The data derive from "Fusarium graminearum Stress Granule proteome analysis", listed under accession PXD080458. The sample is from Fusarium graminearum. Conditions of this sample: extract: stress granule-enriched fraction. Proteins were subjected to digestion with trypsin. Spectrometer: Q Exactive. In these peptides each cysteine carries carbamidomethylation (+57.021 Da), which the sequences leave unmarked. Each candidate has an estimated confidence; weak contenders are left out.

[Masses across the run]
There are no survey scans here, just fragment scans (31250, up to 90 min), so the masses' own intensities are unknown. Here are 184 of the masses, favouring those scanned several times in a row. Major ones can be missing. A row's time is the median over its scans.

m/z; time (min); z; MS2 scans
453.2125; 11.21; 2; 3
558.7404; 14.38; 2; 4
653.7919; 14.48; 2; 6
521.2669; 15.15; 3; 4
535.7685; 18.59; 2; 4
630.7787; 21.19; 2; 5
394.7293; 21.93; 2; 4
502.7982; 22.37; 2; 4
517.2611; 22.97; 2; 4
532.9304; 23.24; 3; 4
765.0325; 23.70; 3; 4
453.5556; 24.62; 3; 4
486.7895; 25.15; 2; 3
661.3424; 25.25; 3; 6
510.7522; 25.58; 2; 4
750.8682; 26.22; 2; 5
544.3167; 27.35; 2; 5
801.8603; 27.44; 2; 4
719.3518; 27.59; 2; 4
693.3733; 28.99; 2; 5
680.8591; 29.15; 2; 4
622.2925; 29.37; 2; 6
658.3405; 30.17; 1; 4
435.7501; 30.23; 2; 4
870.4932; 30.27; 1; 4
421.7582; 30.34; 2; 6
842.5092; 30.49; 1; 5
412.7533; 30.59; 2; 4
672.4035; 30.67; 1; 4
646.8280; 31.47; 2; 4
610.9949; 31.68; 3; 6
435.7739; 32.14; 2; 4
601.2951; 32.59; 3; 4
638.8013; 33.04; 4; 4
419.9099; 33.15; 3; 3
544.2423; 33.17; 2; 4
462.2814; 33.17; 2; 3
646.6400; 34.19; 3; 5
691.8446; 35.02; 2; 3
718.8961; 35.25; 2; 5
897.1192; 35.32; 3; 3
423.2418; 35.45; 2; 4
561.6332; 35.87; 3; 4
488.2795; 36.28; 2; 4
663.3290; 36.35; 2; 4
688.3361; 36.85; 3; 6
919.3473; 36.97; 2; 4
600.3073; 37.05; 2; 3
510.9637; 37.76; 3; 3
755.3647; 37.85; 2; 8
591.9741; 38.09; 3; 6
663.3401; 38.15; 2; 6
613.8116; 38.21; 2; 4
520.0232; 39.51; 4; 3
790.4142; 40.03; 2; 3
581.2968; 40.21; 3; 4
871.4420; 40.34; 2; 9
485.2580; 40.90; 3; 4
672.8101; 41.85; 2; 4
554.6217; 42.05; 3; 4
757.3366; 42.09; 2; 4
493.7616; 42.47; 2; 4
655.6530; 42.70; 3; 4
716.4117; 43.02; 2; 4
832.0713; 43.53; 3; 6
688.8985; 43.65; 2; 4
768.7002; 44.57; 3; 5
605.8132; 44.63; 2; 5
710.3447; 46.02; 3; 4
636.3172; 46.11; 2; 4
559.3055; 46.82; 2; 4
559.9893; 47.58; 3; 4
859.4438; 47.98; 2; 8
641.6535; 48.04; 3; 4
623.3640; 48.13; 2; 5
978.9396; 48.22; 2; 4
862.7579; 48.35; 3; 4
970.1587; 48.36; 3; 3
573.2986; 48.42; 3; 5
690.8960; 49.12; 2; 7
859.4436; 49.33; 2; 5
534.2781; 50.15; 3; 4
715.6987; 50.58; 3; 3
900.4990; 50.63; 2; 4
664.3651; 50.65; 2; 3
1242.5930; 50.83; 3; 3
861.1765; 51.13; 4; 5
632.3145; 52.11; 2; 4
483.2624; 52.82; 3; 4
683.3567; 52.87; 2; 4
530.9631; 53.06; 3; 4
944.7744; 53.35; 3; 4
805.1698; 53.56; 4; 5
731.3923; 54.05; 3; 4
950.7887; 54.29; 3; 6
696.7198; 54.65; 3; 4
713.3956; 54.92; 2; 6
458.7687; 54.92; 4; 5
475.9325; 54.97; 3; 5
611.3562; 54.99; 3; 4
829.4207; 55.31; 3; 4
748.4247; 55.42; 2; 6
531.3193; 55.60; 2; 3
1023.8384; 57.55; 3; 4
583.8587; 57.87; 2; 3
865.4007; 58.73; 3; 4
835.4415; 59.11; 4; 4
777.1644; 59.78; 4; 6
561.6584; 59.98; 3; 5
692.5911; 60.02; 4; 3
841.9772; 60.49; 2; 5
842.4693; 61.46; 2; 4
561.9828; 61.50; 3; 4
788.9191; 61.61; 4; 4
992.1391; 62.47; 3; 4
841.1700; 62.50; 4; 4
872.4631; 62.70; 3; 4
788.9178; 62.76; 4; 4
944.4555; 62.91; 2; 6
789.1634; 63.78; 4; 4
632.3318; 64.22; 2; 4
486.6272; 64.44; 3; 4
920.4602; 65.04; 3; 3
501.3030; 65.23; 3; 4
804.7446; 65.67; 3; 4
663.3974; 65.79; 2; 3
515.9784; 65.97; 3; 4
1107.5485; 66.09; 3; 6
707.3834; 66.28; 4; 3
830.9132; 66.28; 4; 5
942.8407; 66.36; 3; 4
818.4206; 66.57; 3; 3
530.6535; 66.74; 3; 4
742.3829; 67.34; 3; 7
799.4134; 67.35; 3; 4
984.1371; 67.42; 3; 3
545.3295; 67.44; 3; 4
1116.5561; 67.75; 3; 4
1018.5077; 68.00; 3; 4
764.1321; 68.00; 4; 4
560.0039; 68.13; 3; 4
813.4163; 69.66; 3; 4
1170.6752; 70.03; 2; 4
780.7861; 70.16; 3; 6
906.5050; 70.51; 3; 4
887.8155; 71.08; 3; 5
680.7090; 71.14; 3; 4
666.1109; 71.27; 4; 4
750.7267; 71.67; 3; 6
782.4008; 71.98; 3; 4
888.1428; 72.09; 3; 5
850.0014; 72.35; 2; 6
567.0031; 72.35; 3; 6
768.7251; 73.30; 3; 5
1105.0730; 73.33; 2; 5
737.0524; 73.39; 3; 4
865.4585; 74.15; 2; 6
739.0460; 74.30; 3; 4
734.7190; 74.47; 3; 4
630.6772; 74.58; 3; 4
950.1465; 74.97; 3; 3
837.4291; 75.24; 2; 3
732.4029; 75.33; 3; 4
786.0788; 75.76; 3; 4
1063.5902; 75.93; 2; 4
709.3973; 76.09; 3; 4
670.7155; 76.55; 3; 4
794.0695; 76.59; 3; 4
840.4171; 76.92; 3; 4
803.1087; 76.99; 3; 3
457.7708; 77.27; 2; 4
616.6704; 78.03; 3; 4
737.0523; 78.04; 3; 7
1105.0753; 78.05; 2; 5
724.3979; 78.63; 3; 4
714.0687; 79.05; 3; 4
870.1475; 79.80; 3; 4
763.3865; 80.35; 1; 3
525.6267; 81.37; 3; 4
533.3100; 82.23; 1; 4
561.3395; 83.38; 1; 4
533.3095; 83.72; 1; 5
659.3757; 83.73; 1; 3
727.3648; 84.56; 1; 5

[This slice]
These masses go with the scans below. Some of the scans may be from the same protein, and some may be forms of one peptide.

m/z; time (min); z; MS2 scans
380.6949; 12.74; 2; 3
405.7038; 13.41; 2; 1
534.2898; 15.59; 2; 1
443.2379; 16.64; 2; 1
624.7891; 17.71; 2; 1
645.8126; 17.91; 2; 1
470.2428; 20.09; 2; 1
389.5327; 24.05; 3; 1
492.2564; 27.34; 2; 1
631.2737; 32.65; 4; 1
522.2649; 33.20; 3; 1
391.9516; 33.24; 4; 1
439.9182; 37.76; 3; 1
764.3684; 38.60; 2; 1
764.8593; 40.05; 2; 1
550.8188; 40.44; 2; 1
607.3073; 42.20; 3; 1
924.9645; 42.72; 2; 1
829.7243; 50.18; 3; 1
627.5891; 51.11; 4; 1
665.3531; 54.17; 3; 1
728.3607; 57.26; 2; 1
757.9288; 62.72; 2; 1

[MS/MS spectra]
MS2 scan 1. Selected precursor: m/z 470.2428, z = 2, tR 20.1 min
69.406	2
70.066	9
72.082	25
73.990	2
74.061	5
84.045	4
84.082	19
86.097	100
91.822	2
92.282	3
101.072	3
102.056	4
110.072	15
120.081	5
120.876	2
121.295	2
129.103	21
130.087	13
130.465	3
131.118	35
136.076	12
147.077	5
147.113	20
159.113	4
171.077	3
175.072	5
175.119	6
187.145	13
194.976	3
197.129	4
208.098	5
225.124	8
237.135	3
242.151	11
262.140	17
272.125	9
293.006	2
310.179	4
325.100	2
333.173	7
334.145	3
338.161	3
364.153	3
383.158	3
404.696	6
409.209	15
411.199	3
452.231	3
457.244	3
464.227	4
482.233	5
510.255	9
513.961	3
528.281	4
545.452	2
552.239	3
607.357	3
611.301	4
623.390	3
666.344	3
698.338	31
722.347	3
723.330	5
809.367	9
Best match: LQSTTFDK (prob. 0.99)
Source protein: Translationally-controlled tumor protein homolog (FGRRES_02523, Q4IJT5, Gibberella zeae)
Annotation:
74.06 → T immonium
84.05 → Q-NH3 immonium
84.08 → K-NH3 immonium
86.10 → L/I immonium
101.07 → Q immonium
120.08 → F immonium
129.10 → y1-H2O
130.09 → y1-NH3
147.11 → y1
225.12 → b2-NH3
242.15 → b2
262.14 → y2
364.15 → TFD internal
404.70 → y7-H2O++
409.21 → y3
510.26 → y4
611.30 → y5
698.34 → y6
809.37 → y7-NH3

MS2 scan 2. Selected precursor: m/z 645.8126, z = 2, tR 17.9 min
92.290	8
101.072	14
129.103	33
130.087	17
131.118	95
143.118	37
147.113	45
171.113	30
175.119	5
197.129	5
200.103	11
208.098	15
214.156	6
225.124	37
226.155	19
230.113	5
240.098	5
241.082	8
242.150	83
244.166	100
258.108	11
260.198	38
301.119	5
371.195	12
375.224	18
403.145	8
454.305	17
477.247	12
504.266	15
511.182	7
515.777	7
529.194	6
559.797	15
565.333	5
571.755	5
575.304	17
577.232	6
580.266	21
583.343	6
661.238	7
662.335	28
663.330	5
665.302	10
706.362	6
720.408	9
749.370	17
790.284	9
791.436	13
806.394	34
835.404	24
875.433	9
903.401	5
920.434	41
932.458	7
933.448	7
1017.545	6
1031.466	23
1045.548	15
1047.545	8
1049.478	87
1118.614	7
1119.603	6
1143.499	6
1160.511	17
Best match: LQENGSSAEDIK (prob. 0.99)
Source protein: Translationally-controlled tumor protein homolog (FGRRES_02523, Q4IJT5, Gibberella zeae)
Annotation:
101.07 → Q immonium
129.10 → y1-H2O
130.09 → y1-NH3
147.11 → y1
214.16 → a2
225.12 → b2-NH3
230.11 → QE-CO internal
240.10 → QE-H2O internal
242.15 → b2
258.11 → QE internal
260.20 → y2
371.20 → b3
375.22 → y3
403.15 → SAED internal
504.27 → y4
575.30 → y5
580.27 → y11-H2O++
662.34 → y6
749.37 → y7
806.39 → y8
903.40 → y9-NH3
920.43 → y9
1031.47 → y10-H2O
1049.48 → y10
1160.51 → y11-NH3
Likely also present: AVAQQAHEPIPK, 2+, precursor 644.85. Ions: b2 171.11, y2 244.17, y4 454.31, y5 583.34, b7 706.36, y6 720.41, b8 835.40, b9 932.46, b10 1045.55

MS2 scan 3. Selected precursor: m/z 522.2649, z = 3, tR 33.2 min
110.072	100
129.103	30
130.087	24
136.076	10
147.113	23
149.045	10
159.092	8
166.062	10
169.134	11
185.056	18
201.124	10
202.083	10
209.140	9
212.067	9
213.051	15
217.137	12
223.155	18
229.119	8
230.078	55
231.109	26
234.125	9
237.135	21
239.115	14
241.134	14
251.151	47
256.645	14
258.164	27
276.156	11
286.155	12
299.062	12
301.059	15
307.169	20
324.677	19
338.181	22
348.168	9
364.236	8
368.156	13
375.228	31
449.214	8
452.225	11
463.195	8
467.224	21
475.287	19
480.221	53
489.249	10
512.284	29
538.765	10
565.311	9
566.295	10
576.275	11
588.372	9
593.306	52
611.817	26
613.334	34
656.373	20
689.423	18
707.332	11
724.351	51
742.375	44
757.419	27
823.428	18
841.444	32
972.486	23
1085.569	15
Best match: DNLHLMVETHVEK (prob. 0.99)
Source protein: Uncharacterized protein (MDCFG202_LOCUS142868, A0A8H3K5F5, Gibberella zeae)
Annotation:
110.07 → H immonium
129.10 → y1-H2O
130.09 → y1-NH3
147.11 → y1
201.12 → VE-CO internal
202.08 → a2
209.14 → HV-CO internal
212.07 → b2-H2O
213.05 → b2-NH3
223.16 → LH-CO internal
229.12 → VE internal
230.08 → b2
237.14 → HV internal
239.12 → TH internal
251.15 → LH internal
256.65 → y4++
276.16 → y2
307.17 → y5++
338.18 → THV internal
364.24 → LHL internal
368.16 → ETH internal
375.23 → y3
452.23 → a4
463.20 → b4-NH3
467.22 → VETH internal
480.22 → b4
512.28 → y4
565.31 → a5
576.28 → b5-NH3
593.31 → b5
611.82 → y10++
613.33 → y5
724.35 → b6
742.38 → y6
841.44 → y7
972.49 → y8
1085.57 → y9

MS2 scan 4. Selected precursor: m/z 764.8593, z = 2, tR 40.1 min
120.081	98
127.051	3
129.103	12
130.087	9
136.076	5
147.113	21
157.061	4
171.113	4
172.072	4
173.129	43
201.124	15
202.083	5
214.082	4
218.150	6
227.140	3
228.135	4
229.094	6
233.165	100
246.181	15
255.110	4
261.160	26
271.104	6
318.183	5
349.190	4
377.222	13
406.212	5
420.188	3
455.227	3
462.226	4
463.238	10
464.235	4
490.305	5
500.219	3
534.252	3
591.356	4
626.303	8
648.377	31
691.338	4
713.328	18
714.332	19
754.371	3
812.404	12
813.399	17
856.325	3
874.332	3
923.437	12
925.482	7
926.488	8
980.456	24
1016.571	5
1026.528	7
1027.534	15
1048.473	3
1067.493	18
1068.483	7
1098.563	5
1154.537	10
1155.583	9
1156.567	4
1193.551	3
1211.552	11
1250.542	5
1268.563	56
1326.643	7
Best match: FLGGSSGCN[Deamidated]GTLMVK (prob. 0.99)
Source protein: Uncharacterized protein (MDCFG202_LOCUS142868, A0A8H3K5F5, Gibberella zeae)
Annotation:
120.08 → F immonium
129.10 → y1-H2O
130.09 → y1-NH3
147.11 → y1
171.11 → LG internal
202.08 → GGS internal
228.14 → LGG internal
233.17 → a2
246.18 → y2
261.16 → b2
318.18 → b3
377.22 → y3
490.31 → y4
534.25 → y10++
591.36 → y5
648.38 → y6
691.34 → y14++
923.44 → y8
980.46 → y9
1067.49 → y10
1154.54 → y11
1211.55 → y12
1250.54 → y13-H2O
1268.56 → y13

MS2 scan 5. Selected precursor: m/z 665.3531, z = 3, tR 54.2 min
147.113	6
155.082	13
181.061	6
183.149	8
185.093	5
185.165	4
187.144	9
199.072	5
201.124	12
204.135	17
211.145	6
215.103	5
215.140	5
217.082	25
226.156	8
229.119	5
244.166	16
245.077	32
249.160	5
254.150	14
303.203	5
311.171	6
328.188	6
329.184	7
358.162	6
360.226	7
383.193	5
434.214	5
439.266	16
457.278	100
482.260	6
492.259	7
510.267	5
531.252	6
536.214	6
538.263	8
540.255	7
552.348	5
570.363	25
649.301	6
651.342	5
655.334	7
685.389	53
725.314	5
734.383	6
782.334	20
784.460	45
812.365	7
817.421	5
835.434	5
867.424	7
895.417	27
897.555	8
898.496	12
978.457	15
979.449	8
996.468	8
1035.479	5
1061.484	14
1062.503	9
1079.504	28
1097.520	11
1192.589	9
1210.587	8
Best match: DELETHGITTLVDLPGVGK (prob. 0.99)
Source protein: Uncharacterized protein (MDCFG202_LOCUS142868, A0A8H3K5F5, Gibberella zeae)
Annotation:
147.11 → y1
155.08 → PG internal
183.15 → LP-CO internal
187.14 → IT-CO internal
201.12 → DL-CO internal
204.14 → y2
211.15 → LP internal
215.10 → VD internal
215.14 → IT internal
217.08 → a2
229.12 → DL internal
245.08 → b2
254.15 → PGV internal
303.20 → y3
311.17 → PGVG internal
328.19 → LVD internal
358.16 → b3
360.23 → y4
383.19 → DLPG internal
457.28 → y5
540.26 → b10-H2O++
570.36 → y6
655.33 → b12++
685.39 → y7
725.31 → b6
782.33 → b7
784.46 → y8
867.42 → a8
895.42 → b8
978.46 → b9-H2O
996.47 → b9
1079.50 → b10-H2O
1097.52 → b10
1192.59 → b11-H2O
1210.59 → b11

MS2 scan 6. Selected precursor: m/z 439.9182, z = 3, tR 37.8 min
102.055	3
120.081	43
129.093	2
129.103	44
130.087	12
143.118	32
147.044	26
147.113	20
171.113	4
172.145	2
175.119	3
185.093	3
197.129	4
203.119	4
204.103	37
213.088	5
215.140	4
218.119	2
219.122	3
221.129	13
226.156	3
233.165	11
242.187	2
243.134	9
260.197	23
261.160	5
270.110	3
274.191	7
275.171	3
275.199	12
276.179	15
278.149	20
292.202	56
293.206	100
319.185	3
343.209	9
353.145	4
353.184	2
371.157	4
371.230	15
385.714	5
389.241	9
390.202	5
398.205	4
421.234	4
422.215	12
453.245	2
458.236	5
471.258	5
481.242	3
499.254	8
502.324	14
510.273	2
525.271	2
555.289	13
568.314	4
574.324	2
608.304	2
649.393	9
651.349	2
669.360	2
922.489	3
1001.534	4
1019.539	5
Best match: AVKPDGTFIELK (prob. 0.99)
Source protein: Uncharacterized protein (MDCFG202_LOCUS142868, A0A8H3K5F5, Gibberella zeae)
Annotation:
102.06 → E immonium
120.08 → F immonium
129.10 → y1-H2O
130.09 → y1-NH3
143.12 → a2
147.11 → y1
171.11 → b2
242.19 → y2-H2O
260.20 → y2
270.11 → PDG internal
371.16 → PDGT internal
371.23 → y3-H2O
389.24 → y3
390.20 → FIE internal
398.21 → KPDG internal
502.32 → y4
510.27 → y9++
568.31 → b6
574.32 → y10++
649.39 → y5
651.35 → b7-H2O
669.36 → b7
922.49 → y8
1001.53 → y9-H2O
1019.54 → y9

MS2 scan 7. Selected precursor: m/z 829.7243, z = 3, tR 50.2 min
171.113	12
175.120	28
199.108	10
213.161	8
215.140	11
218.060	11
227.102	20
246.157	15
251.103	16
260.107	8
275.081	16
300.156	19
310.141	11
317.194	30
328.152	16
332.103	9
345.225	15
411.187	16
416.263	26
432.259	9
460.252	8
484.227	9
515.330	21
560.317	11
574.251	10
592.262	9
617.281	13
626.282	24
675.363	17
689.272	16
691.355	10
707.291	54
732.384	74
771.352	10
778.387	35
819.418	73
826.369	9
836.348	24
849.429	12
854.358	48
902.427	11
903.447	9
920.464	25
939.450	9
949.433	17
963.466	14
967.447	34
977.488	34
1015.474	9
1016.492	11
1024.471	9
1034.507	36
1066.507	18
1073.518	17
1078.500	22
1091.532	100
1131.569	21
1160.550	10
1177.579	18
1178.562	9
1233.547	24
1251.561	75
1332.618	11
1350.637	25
Best match: AVPETTYDFIVCGGGTSGCVVAAR (prob. 0.99)
Source protein: Uncharacterized protein (MDCFG202_LOCUS142868, A0A8H3K5F5, Gibberella zeae)
Annotation:
171.11 → b2
175.12 → y1
199.11 → PE-CO internal
213.16 → IV internal
218.06 → CG internal
227.10 → PE internal
246.16 → y2
260.11 → VC internal
275.08 → CGG internal
310.14 → PET-H2O internal
317.19 → y3
328.15 → PET internal
332.10 → CGGG internal
416.26 → y4
515.33 → y5
592.26 → PETTY internal
617.28 → y13-H2O++
626.28 → y13++
675.36 → y6
707.29 → PETTYD internal
732.38 → y7
819.42 → y8
903.45 → y9-NH3
920.46 → y9
977.49 → y10
1016.49 → y11-H2O
1024.47 → b9
1034.51 → y11
1073.52 → y12-H2O
1091.53 → y12
1233.55 → y13-H2O
1251.56 → y13
1332.62 → y14-H2O
1350.64 → y14

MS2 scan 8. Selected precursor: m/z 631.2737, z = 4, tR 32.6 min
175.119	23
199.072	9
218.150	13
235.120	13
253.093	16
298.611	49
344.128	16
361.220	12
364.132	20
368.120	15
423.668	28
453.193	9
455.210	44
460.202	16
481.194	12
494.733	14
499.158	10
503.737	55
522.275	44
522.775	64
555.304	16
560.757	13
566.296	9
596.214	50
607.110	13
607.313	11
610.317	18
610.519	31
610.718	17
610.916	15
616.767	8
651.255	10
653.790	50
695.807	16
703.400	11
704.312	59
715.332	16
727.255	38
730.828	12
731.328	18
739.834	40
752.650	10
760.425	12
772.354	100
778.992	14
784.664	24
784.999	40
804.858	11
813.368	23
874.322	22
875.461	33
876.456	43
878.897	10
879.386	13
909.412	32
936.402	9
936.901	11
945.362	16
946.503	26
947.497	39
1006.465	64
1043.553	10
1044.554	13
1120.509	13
Best match: GLPMDHDMFATGENPHGCGHSVR (prob. 0.99)
Source protein: Uncharacterized protein (MDCFG202_LOCUS142868, A0A8H3K5F5, Gibberella zeae)
Annotation:
175.12 → y1
235.12 → PH internal
253.09 → DH internal
344.13 → PMD internal
361.22 → y3
368.12 → DHD internal
455.21 → y8++
494.73 → y9-H2O++
503.74 → y9++
555.30 → y5
560.76 → y10++
596.21 → PMDHD internal
616.77 → y11-NH3++
653.79 → y12++
695.81 → y13-NH3++
704.31 → y13++
715.33 → y6
727.26 → PMDHDM internal
730.83 → y14-H2O++
731.33 → y14-H2O++ isotope
739.83 → y14++
772.35 → y7
784.66 → y21+++
785.00 → y21+++ isotope
804.86 → y15-NH3++
813.37 → y15++
909.41 → y8
936.40 → y17++
936.90 → y17++ isotope
1006.47 → y9
1120.51 → y10

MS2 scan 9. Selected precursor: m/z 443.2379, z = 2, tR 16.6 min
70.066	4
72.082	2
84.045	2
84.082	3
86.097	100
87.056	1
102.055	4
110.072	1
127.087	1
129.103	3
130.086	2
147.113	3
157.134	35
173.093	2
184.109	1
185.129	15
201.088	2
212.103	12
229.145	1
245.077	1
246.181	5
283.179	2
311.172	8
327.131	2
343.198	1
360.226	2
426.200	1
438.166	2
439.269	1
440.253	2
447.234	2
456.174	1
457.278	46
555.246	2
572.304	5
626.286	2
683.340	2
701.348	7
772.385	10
Best match: LAEDPNVK (prob. 0.99)
Source protein: Uncharacterized protein (MDCFG202_LOCUS142868, A0A8H3K5F5, Gibberella zeae)
Annotation:
70.07 → P immonium
72.08 → V immonium
84.05 → E-H2O immonium
84.08 → K-NH3 immonium
86.10 → L/I immonium
87.06 → N immonium
102.06 → E immonium
129.10 → y1-H2O
130.09 → y1-NH3
147.11 → y1
157.13 → a2
173.09 → AE-CO internal
184.11 → PN-CO internal
185.13 → b2
201.09 → AE internal
212.10 → PN internal
229.15 → y4++
245.08 → ED internal
246.18 → y2
311.17 → PNV internal
327.13 → DPN internal
343.20 → y3-NH3
360.23 → y3
426.20 → DPNV internal
439.27 → y4-H2O
440.25 → y4-NH3
456.17 → EDPN internal
457.28 → y4
572.30 → y5
683.34 → y6-H2O
701.35 → y6
772.39 → y7

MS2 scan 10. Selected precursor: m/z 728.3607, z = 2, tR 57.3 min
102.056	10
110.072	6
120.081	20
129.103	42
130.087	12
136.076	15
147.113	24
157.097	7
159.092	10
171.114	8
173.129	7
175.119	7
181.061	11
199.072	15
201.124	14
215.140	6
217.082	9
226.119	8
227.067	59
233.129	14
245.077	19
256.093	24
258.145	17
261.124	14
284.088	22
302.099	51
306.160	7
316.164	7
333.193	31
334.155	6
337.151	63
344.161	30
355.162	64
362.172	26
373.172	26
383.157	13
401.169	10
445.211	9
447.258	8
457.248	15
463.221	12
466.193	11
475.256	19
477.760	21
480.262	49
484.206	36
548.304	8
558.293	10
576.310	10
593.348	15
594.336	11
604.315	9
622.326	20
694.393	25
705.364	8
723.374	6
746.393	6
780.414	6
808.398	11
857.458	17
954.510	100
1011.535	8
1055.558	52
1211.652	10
Best match: EDGVTPYTIFWK (prob. 0.99)
Source protein: Translationally-controlled tumor protein homolog (FGRRES_02523, Q4IJT5, Gibberella zeae)
Annotation:
102.06 → a1
120.08 → F immonium
129.10 → y1-H2O
130.09 → y1-NH3
136.08 → Y immonium
147.11 → y1
157.10 → GV internal
159.09 → W immonium
173.13 → VT-CO internal
201.12 → VT internal
215.14 → TI internal
217.08 → a2
227.07 → b2-H2O
233.13 → PY-CO internal
245.08 → b2
258.15 → GVT internal
261.12 → PY internal
284.09 → b3-H2O
302.10 → b3
306.16 → FW-CO internal
316.16 → y2-NH3
333.19 → y2
334.16 → FW internal
344.16 → TPY-H2O internal
362.17 → TPY internal
373.17 → a4
383.16 → b4-H2O
401.17 → b4
463.22 → TPYT internal
475.26 → PYTI internal
477.76 → y7++
480.26 → y3
484.21 → b5-H2O
593.35 → y4
622.33 → PYTIF internal
694.39 → y5
857.46 → y6
954.51 → y7
1055.56 → y8
1211.65 → y10

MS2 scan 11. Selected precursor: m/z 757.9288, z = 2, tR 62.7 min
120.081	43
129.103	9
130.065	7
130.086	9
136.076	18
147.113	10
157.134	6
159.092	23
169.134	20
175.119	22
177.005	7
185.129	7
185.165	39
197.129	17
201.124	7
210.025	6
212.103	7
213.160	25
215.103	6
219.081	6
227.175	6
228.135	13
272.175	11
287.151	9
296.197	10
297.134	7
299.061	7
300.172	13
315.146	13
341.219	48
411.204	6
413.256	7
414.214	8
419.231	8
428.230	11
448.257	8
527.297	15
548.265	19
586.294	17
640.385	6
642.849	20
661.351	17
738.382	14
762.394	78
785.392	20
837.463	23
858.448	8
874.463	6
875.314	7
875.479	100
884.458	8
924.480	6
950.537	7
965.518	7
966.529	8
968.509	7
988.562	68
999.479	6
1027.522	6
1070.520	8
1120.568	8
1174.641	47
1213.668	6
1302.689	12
Best match: IVQWLITLNQMR (prob. 0.99)
Source protein: Vacuolar protein sorting-associated protein 28 (FUG_LOCUS431648, A0A2H3FZG3, Gibberella zeae)
Annotation:
159.09 → W immonium
175.12 → y1
185.17 → a2
213.16 → b2
227.18 → LI internal
228.14 → VQ internal
272.18 → WL-CO internal
287.15 → QW-CO internal
300.17 → WL internal
315.15 → QW internal
341.22 → b3
413.26 → WLI internal
414.21 → VQW internal
428.23 → QWL internal
527.30 → b4
548.27 → y4
640.39 → b5
642.85 → y10-H2O++
661.35 → y5
762.39 → y6
858.45 → y7-NH3
875.48 → y7
988.56 → y8
1174.64 → y9
1302.69 → y10

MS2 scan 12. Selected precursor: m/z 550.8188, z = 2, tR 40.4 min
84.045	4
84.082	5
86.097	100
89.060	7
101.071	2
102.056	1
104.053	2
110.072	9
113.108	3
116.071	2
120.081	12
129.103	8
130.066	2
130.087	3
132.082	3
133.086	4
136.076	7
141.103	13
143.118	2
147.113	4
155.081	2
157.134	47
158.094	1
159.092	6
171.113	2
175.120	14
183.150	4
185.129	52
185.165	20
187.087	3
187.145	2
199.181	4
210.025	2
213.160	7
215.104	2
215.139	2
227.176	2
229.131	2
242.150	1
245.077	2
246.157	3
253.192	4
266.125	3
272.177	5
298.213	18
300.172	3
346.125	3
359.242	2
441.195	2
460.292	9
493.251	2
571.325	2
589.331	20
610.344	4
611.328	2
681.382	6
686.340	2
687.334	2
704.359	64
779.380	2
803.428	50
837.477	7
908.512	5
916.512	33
Best match: ALLVDETIAR (prob. 0.99)
Source protein: Vacuolar protein sorting-associated protein 28 (FUG_LOCUS431648, A0A2H3FZG3, Gibberella zeae)
Annotation:
84.05 → E-H2O immonium
86.10 → L/I immonium
102.06 → E immonium
157.13 → a2
158.09 → y1-NH3
175.12 → y1
185.13 → b2
185.17 → LV-CO internal
187.15 → TI-CO internal
199.18 → LL-CO internal
213.16 → LV internal
215.10 → VD internal
215.14 → TI internal
227.18 → LL internal
229.13 → y2-NH3
245.08 → DE internal
246.16 → y2
298.21 → b3
346.13 → DET internal
359.24 → y3
460.29 → y4
571.33 → y5-H2O
589.33 → y5
687.33 → y6-NH3
704.36 → y6
803.43 → y7
837.48 → b8-H2O
908.51 → b9-H2O
916.51 → y8

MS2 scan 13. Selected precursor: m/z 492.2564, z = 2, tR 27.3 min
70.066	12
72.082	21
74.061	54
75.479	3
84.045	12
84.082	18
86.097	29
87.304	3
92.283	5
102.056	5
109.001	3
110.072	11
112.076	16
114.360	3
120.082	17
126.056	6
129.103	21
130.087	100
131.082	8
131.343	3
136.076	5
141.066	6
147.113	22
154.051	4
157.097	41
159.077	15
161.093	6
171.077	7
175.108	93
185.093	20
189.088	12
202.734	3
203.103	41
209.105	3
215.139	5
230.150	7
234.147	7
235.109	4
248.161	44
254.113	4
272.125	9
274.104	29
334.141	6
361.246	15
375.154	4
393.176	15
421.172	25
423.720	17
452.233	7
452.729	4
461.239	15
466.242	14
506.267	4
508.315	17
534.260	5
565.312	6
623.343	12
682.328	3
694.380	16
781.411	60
Best match: TTSADFITK (prob. 0.99)
Source protein: Uncharacterized protein (MDCFG202_LOCUS142868, A0A8H3K5F5, Gibberella zeae)
Annotation:
74.06 → a1
84.08 → K-NH3 immonium
86.10 → L/I immonium
120.08 → F immonium
129.10 → y1-H2O
130.09 → y1-NH3
131.08 → SA-CO internal
141.07 → SA-H2O internal
147.11 → y1
159.08 → SA internal
161.09 → TS-CO internal
171.08 → TS-H2O internal
175.11 → a2
185.09 → b2-H2O
189.09 → TS internal
203.10 → b2
215.14 → IT internal
230.15 → y2-H2O
248.16 → y2
272.13 → b3-H2O
274.10 → SAD internal
334.14 → ADF internal
361.25 → y3
375.15 → TSAD internal
421.17 → SADF internal
508.32 → y4
623.34 → y5
694.38 → y6
781.41 → y7

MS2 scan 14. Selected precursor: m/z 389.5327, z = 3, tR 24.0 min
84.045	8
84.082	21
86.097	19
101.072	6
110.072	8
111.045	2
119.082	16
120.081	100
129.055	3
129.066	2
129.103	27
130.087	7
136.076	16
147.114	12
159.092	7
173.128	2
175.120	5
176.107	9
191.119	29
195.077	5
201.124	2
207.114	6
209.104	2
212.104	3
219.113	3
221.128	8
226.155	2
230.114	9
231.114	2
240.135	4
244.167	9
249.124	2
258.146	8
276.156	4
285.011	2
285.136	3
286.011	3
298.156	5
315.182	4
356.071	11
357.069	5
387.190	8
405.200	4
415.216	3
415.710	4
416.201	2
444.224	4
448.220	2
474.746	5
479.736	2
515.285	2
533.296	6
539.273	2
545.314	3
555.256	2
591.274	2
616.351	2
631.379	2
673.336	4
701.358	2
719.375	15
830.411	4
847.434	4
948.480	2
Best match: AFTQWKEEK (prob. 0.99)
Source protein: Uncharacterized protein (MDCFG202_LOCUS142868, A0A8H3K5F5, Gibberella zeae)
Annotation:
84.05 → E-H2O immonium
84.08 → K-NH3 immonium
101.07 → Q immonium
120.08 → F immonium
129.10 → y1-H2O
130.09 → y1-NH3
147.11 → y1
159.09 → W immonium
191.12 → a2
212.10 → TQ-H2O internal
219.11 → b2
221.13 → FT-CO internal
230.11 → TQ internal
231.11 → FT-H2O internal
249.12 → FT internal
258.15 → y2-H2O
276.16 → y2
315.18 → WK internal
387.19 → y3-H2O
405.20 → y3
415.22 → y6-H2O++
415.71 → y6-NH3++
444.22 → WKE internal
448.22 → b4
474.75 → y7++
515.29 → y4-H2O
533.30 → y4
539.27 → y8-H2O++
701.36 → y5-H2O
719.38 → y5
830.41 → y6-NH3
847.43 → y6
948.48 → y7

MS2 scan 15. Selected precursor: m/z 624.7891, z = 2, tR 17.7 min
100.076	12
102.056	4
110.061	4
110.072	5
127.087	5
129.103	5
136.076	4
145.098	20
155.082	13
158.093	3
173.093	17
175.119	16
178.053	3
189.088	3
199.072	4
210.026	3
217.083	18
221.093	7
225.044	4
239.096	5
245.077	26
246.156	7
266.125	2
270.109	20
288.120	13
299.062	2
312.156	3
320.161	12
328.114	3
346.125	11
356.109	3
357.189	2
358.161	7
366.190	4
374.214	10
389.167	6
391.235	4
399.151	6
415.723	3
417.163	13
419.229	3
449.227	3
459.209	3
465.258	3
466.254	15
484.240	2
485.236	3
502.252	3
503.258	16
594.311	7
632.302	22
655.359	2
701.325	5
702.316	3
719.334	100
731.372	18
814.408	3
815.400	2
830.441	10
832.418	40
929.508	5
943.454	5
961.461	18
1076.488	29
Best match: ATDELSEEQAR (prob. 0.99)
Source protein: Vacuolar protein sorting-associated protein 28 (FUG_LOCUS431648, A0A2H3FZG3, Gibberella zeae)
Annotation:
102.06 → E immonium
145.10 → a2
155.08 → b2-H2O
158.09 → y1-NH3
173.09 → b2
175.12 → y1
189.09 → TD-CO internal
199.07 → TD-H2O internal
217.08 → TD internal
245.08 → DE internal
246.16 → y2
270.11 → b3-H2O
288.12 → b3
328.11 → TDE-H2O internal
346.13 → TDE internal
357.19 → y3-NH3
358.16 → DEL internal
374.21 → y3
389.17 → a4
399.15 → b4-H2O
417.16 → b4
459.21 → TDEL internal
503.26 → y4
632.30 → y5
701.33 → y6-H2O
719.33 → y6
814.41 → y7-H2O
832.42 → y7
943.45 → y8-H2O
961.46 → y8
1076.49 → y9
Likely also present: YGVVVHQPGHR, 2+, precursor 624.83. Ions: b2 221.09, b3 320.16, b4 419.23, y4 466.25, y5 594.31, b6 655.36, y6 731.37, y7 830.44, y8 929.51

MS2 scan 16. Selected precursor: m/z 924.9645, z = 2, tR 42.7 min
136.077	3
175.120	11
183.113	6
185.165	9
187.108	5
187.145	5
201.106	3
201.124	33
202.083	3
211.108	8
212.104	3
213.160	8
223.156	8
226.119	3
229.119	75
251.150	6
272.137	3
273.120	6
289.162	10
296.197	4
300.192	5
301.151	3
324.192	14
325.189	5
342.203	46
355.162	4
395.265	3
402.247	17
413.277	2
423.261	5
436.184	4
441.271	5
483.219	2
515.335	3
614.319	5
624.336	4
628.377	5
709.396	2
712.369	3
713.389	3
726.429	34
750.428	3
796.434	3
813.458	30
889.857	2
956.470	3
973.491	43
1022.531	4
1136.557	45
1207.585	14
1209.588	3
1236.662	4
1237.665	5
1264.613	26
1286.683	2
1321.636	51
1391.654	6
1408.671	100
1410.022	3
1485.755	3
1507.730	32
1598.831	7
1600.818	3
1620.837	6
Best match: EVIVSGGAYCSPNILNR (prob. 0.99)
Source protein: Uncharacterized protein (MDCFG202_LOCUS142868, A0A8H3K5F5, Gibberella zeae)
Annotation:
136.08 → Y immonium
175.12 → y1
185.17 → VI-CO internal
187.11 → VS internal
201.12 → a2
202.08 → SGG internal
211.11 → b2-H2O
212.10 → PN internal
213.16 → VI internal
229.12 → b2
272.14 → y2-NH3
273.12 → SGGA internal
289.16 → y2
300.19 → IVS internal
301.15 → VSGG internal
324.19 → b3-H2O
325.19 → PNI internal
342.20 → b3
402.25 → y3
413.28 → a4
423.26 → b4-H2O
441.27 → b4
515.34 → y4
624.34 → b7-H2O
709.40 → y6-NH3
713.39 → b8
726.43 → y6
796.43 → y7-NH3
813.46 → y7
956.47 → y8-NH3
973.49 → y8
1136.56 → y9
1207.59 → y10
1264.61 → y11
1321.64 → y12
1391.65 → y13-NH3
1408.67 → y13
1507.73 → y14
1620.84 → y15

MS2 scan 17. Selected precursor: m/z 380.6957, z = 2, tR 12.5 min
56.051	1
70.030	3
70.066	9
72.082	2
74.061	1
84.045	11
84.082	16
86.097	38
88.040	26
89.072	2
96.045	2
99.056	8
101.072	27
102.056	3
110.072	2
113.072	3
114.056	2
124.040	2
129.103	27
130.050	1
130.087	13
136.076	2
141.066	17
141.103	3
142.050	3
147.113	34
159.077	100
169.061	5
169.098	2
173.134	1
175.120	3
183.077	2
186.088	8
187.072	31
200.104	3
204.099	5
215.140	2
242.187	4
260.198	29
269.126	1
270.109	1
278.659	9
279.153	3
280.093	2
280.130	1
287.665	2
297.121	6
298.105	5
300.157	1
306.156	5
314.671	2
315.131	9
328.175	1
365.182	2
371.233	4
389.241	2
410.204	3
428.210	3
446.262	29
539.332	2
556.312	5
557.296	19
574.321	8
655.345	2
Best match: DAQGELK (prob. 0.99)
Source protein: Uncharacterized protein (MDCFG202_LOCUS142868, A0A8H3K5F5, Gibberella zeae)
Annotation:
84.05 → E-H2O immonium
84.08 → K-NH3 immonium
86.10 → L/I immonium
88.04 → a1
101.07 → Q immonium
102.06 → E immonium
129.10 → y1-H2O
130.09 → y1-NH3
147.11 → y1
159.08 → a2
169.06 → b2-H2O
186.09 → QG internal
187.07 → b2
200.10 → AQ internal
242.19 → y2-H2O
260.20 → y2
278.66 → y5-H2O++
279.15 → y5-NH3++
287.67 → y5++
297.12 → b3-H2O
298.11 → b3-NH3
300.16 → GEL internal
314.67 → y6-NH3++
315.13 → b3
371.23 → y3-H2O
389.24 → y3
446.26 → y4
556.31 → y5-H2O
557.30 → y5-NH3
574.32 → y5

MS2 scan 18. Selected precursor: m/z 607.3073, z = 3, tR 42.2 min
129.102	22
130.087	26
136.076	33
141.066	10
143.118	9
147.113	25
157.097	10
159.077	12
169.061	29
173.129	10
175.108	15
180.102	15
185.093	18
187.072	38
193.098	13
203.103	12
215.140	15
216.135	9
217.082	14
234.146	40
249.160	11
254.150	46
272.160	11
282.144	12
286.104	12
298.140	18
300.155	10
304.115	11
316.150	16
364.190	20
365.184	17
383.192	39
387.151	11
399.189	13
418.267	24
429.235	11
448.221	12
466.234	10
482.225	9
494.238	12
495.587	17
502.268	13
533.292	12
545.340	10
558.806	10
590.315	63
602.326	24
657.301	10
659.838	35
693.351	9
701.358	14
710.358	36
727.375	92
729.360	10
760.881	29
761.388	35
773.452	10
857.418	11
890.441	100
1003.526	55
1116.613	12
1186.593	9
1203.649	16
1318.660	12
Best match: EGITTDSLLYHGDALSK (prob. 0.99)
Source protein: Uncharacterized protein (MDCFG202_LOCUS142868, A0A8H3K5F5, Gibberella zeae)
Annotation:
129.10 → y1-H2O
130.09 → y1-NH3
136.08 → Y immonium
147.11 → y1
159.08 → a2
169.06 → b2-H2O
175.11 → TT-CO internal
185.09 → TT-H2O internal
187.07 → b2
203.10 → TT internal
215.14 → IT internal
216.14 → y2-H2O
217.08 → TD internal
234.15 → y2
272.16 → a3
282.14 → b3-H2O
286.10 → TDS-H2O internal
298.14 → DSL-H2O internal
300.16 → b3
304.12 → TDS internal
316.15 → DSL internal
364.19 → y7++
383.19 → b4-H2O
418.27 → y4
429.24 → DSLL internal
502.27 → y9++
533.29 → y5
558.81 → y10++
590.32 → y6
602.33 → y11++
659.84 → y12++
701.36 → y13-H2O++
710.36 → y13++
727.38 → y7
760.88 → y14++
761.39 → y14++ isotope
890.44 → y8
1003.53 → y9
1116.61 → y10
1186.59 → y11-NH3
1203.65 → y11
1318.66 → y12

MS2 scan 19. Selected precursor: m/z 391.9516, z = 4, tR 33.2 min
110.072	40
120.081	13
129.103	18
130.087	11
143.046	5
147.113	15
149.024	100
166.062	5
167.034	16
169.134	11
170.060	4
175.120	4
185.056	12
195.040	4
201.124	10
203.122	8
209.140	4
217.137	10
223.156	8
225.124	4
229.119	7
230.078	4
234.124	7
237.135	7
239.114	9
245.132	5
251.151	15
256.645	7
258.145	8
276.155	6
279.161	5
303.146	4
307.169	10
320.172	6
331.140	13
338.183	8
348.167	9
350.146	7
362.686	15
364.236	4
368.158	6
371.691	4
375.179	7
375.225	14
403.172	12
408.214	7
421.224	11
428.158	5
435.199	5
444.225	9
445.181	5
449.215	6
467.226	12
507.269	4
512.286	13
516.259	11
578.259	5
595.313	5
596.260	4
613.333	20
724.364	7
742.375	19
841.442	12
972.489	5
The same neutral mass as scan 3, at another charge and at about the same time. Shared peaks include scan 3's y3, y4, y4++, y5, y5++, y6, y7 and y8.
Best match: DNLHLMVETHVEK (prob. 0.99)
Source protein: Uncharacterized protein (MDCFG202_LOCUS142868, A0A8H3K5F5, Gibberella zeae)
Annotation:
110.07 → H immonium
129.10 → y1-H2O
130.09 → y1-NH3
147.11 → y1
230.08 → b2
256.65 → y4++
258.15 → y2-H2O
276.16 → y2
307.17 → y5++
320.17 → THV-H2O internal
338.18 → THV internal
350.15 → ETH-H2O internal
362.69 → y6-H2O++
364.24 → LHL internal
368.16 → ETH internal
371.69 → y6++
375.23 → y3
408.21 → y10+++
421.22 → y7++
467.23 → VETH internal
512.29 → y4
613.33 → y5
724.36 → y6-H2O
742.38 → y6
841.44 → y7
972.49 → y8

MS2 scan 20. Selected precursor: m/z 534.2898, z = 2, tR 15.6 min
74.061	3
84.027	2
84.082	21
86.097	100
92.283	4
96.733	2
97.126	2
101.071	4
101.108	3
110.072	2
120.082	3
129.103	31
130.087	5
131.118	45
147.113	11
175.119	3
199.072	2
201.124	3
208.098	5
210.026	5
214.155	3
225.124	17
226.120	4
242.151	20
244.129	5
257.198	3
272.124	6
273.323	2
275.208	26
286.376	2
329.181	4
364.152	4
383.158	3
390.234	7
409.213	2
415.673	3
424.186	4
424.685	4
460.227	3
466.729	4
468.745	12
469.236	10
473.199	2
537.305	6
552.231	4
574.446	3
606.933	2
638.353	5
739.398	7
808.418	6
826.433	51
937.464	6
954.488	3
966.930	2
Relative to scan 1, the neutral mass is about 128.09 Da heavier. The peaks in common include scan 1's b2 and y1. Moved by the same mass: that scan's y2 to 390.23 (y3 here), y3 to 537.31 (y4 here), y4 to 638.35 (y5 here), y5 to 739.40 (y6 here), y6 to 826.43 (y7 here).
Best match: LQSTTFDKK (prob. 0.99)
Source protein: Translationally-controlled tumor protein homolog (FGRRES_02523, Q4IJT5, Gibberella zeae)
Annotation:
74.06 → T immonium
84.08 → K-NH3 immonium
86.10 → L/I immonium
101.07 → Q immonium
101.11 → K immonium
120.08 → F immonium
129.10 → y1-H2O
130.09 → y1-NH3
147.11 → y1
214.16 → a2
225.12 → b2-NH3
242.15 → b2
244.13 → DK internal
257.20 → y2-H2O
275.21 → y2
329.18 → b3
364.15 → TFD internal
390.23 → y3
468.75 → y8-H2O++
469.24 → y8-NH3++
537.31 → y4
638.35 → y5
739.40 → y6
808.42 → y7-H2O
826.43 → y7
937.46 → y8-NH3
954.49 → y8

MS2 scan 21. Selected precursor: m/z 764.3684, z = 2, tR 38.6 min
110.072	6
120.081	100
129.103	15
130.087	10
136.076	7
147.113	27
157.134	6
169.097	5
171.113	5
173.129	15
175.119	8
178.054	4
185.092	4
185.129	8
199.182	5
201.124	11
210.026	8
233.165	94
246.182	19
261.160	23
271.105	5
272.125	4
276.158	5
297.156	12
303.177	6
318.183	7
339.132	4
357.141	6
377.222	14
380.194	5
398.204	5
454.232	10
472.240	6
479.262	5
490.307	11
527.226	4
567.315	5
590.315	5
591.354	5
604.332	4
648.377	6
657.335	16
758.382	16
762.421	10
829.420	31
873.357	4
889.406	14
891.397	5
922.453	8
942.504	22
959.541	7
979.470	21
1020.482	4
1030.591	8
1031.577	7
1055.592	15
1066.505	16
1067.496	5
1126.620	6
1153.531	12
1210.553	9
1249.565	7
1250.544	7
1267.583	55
Against scan 4, this peptide measures about 0.98 Da lighter. Shared peaks include that scan's b2, b3, y1, y2, y3, y4, y5 and y6. Shifted by that mass: that scan's y8 to 922.45, y9 to 979.47, y10 to 1066.51, y11 to 1153.53, y12 to 1210.55.
Best match: FLGGSSGCNGTLMVK (prob. 0.99)
Source protein: Uncharacterized protein (MDCFG202_LOCUS142868, A0A8H3K5F5, Gibberella zeae)
Annotation:
120.08 → F immonium
129.10 → y1-H2O
130.09 → y1-NH3
147.11 → y1
171.11 → LG internal
233.17 → a2
246.18 → y2
261.16 → b2
318.18 → b3
377.22 → y3
490.31 → y4
591.35 → y5
648.38 → y6
762.42 → y7
922.45 → y8
979.47 → y9
1066.51 → y10
1153.53 → y11
1210.55 → y12
1249.57 → y13-H2O
1250.54 → y13-NH3
1267.58 → y13

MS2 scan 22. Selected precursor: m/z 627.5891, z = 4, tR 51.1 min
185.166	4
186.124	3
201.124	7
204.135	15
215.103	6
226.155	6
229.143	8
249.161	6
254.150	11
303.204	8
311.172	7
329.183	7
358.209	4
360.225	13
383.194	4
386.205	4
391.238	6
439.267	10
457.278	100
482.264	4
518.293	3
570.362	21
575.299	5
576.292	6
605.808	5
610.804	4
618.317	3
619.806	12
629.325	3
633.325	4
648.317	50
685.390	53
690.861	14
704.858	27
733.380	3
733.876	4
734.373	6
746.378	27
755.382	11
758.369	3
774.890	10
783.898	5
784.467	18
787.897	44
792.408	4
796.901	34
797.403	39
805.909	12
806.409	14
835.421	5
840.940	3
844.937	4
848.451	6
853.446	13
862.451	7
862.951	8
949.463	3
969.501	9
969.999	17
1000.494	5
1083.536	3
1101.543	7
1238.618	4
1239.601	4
Against scan 5, the neutral mass is about 513.29 Da heavier. The peaks in common include scan 5's y2, y3, y4, y5, y6 and y7. Shifted by that mass: that scan's b2 to 758.37 (b8 here).
Best match: SGIGAKDELETHGITTLVDLPGVGK (prob. 0.99)
Source protein: Uncharacterized protein (MDCFG202_LOCUS142868, A0A8H3K5F5, Gibberella zeae)
Annotation:
186.12 → y2-H2O
204.14 → y2
215.10 → VD internal
229.14 → y5++
254.15 → PGV internal
303.20 → y3
311.17 → PGVG internal
358.21 → a5
360.23 → y4
383.19 → DLPG internal
386.21 → b5
457.28 → y5
570.36 → y6
575.30 → b17+++
610.80 → b12-H2O++
619.81 → b12++
629.33 → b7
648.32 → b13++
685.39 → y7
704.86 → b14++
746.38 → b15-H2O++
755.38 → b15++
758.37 → b8
796.90 → b16-H2O++
797.40 → b16-H2O++ isotope
805.91 → b16++
806.41 → b16++ isotope
853.45 → b9-H2O
862.45 → b17++
862.95 → b17++ isotope
969.50 → b19++
970.00 → b19++ isotope
1000.49 → b10
1083.54 → b11-H2O
1101.54 → b11
Likely also present: LYVGNLSWNTTDETLR, 3+, precursor 627.98. Ions: y4 518.29, y5 633.33, y6 734.37, y7 835.42, y8 949.46

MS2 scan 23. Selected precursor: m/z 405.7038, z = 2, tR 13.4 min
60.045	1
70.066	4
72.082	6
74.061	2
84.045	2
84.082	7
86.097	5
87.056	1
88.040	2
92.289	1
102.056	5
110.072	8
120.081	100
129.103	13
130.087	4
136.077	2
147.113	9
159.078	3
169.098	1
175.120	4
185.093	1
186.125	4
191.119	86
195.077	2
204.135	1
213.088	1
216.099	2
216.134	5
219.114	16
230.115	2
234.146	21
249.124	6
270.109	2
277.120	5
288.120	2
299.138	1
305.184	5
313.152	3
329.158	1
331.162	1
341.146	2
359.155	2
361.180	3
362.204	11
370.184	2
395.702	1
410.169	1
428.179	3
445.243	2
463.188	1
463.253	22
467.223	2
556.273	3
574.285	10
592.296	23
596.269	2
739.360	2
Best match: AFETGASK (prob. 0.99)
Source protein: Translationally-controlled tumor protein homolog (FGRRES_02523, Q4IJT5, Gibberella zeae)
Annotation:
60.05 → S immonium
74.06 → T immonium
84.05 → E-H2O immonium
84.08 → K-NH3 immonium
102.06 → E immonium
120.08 → F immonium
129.10 → y1-H2O
130.09 → y1-NH3
147.11 → y1
159.08 → TG internal
191.12 → a2
216.10 → GAS internal
216.13 → y2-H2O
219.11 → b2
230.12 → TGA internal
234.15 → y2
249.12 → FE-CO internal
270.11 → ETG-H2O internal
277.12 → FE internal
288.12 → ETG internal
305.18 → y3
359.16 → ETGA internal
361.18 → y7-H2O++
362.20 → y4
370.18 → y7++
445.24 → y5-H2O
463.25 → y5
574.29 → y6-H2O
592.30 → y6
739.36 → y7

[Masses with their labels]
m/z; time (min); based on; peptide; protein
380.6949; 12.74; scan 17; DAQGELK; Uncharacterized protein (A0A8H3K5F5)
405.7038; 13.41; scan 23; AFETGASK; FGRRES_02523
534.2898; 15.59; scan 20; LQSTTFDKK; FGRRES_02523
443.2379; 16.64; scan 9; LAEDPNVK; Uncharacterized protein (A0A8H3K5F5)
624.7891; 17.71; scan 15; ATDELSEEQAR; Vacuolar protein sorting-associated protein 28 (A0A2H3FZG3)
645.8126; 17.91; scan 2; LQENGSSAEDIK; FGRRES_02523
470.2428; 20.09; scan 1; LQSTTFDK; FGRRES_02523
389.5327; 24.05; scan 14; AFTQWKEEK; Uncharacterized protein (A0A8H3K5F5)
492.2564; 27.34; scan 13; TTSADFITK; Uncharacterized protein (A0A8H3K5F5)
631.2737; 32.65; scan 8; GLPMDHDMFATGENPHGCGHSVR; Uncharacterized protein (A0A8H3K5F5)
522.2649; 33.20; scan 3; DNLHLMVETHVEK; Uncharacterized protein (A0A8H3K5F5)
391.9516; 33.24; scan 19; DNLHLMVETHVEK; Uncharacterized protein (A0A8H3K5F5)
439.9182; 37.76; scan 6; AVKPDGTFIELK; Uncharacterized protein (A0A8H3K5F5)
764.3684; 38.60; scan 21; FLGGSSGCNGTLMVK; Uncharacterized protein (A0A8H3K5F5)
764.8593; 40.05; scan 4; FLGGSSGCN[Deamidated]GTLMVK; Uncharacterized protein (A0A8H3K5F5)
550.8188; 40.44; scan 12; ALLVDETIAR; Vacuolar protein sorting-associated protein 28 (A0A2H3FZG3)
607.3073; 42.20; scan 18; EGITTDSLLYHGDALSK; Uncharacterized protein (A0A8H3K5F5)
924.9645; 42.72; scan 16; EVIVSGGAYCSPNILNR; Uncharacterized protein (A0A8H3K5F5)
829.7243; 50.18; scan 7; AVPETTYDFIVCGGGTSGCVVAAR; Uncharacterized protein (A0A8H3K5F5)
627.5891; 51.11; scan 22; SGIGAKDELETHGITTLVDLPGVGK; Uncharacterized protein (A0A8H3K5F5)
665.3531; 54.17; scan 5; DELETHGITTLVDLPGVGK; Uncharacterized protein (A0A8H3K5F5)
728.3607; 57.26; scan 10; EDGVTPYTIFWK; FGRRES_02523
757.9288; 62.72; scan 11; IVQWLITLNQMR; Vacuolar protein sorting-associated protein 28 (A0A2H3FZG3)

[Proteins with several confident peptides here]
- Scans 1, 2, 10, 20 and 23: 5 peptides of Translationally-controlled tumor protein homolog (FGRRES_02523, Q4IJT5, Gibberella zeae). These scans cover residues 73-81, 98-117 and 151-162 of its 170 residues.
- Scans 3, 4, 5, 6, 7, 8, 9, 13, 14, 16, 17, 18, 19, 21 and 22: 13 peptides of Uncharacterized protein (MDCFG202_LOCUS142868, A0A8H3K5F5, Gibberella zeae). These scans cover residues 2-33, 87-101, 171-193, 201-209, 214-226, 232-238, 244-255, 259-300 and 317-342 of its 575 residues.
- Scans 11, 12 and 15: 3 peptides of Vacuolar protein sorting-associated protein 28 (FUG_LOCUS431648, A0A2H3FZG3, Gibberella zeae). These scans cover residues 85-94 and 198-220 of its 238 residues.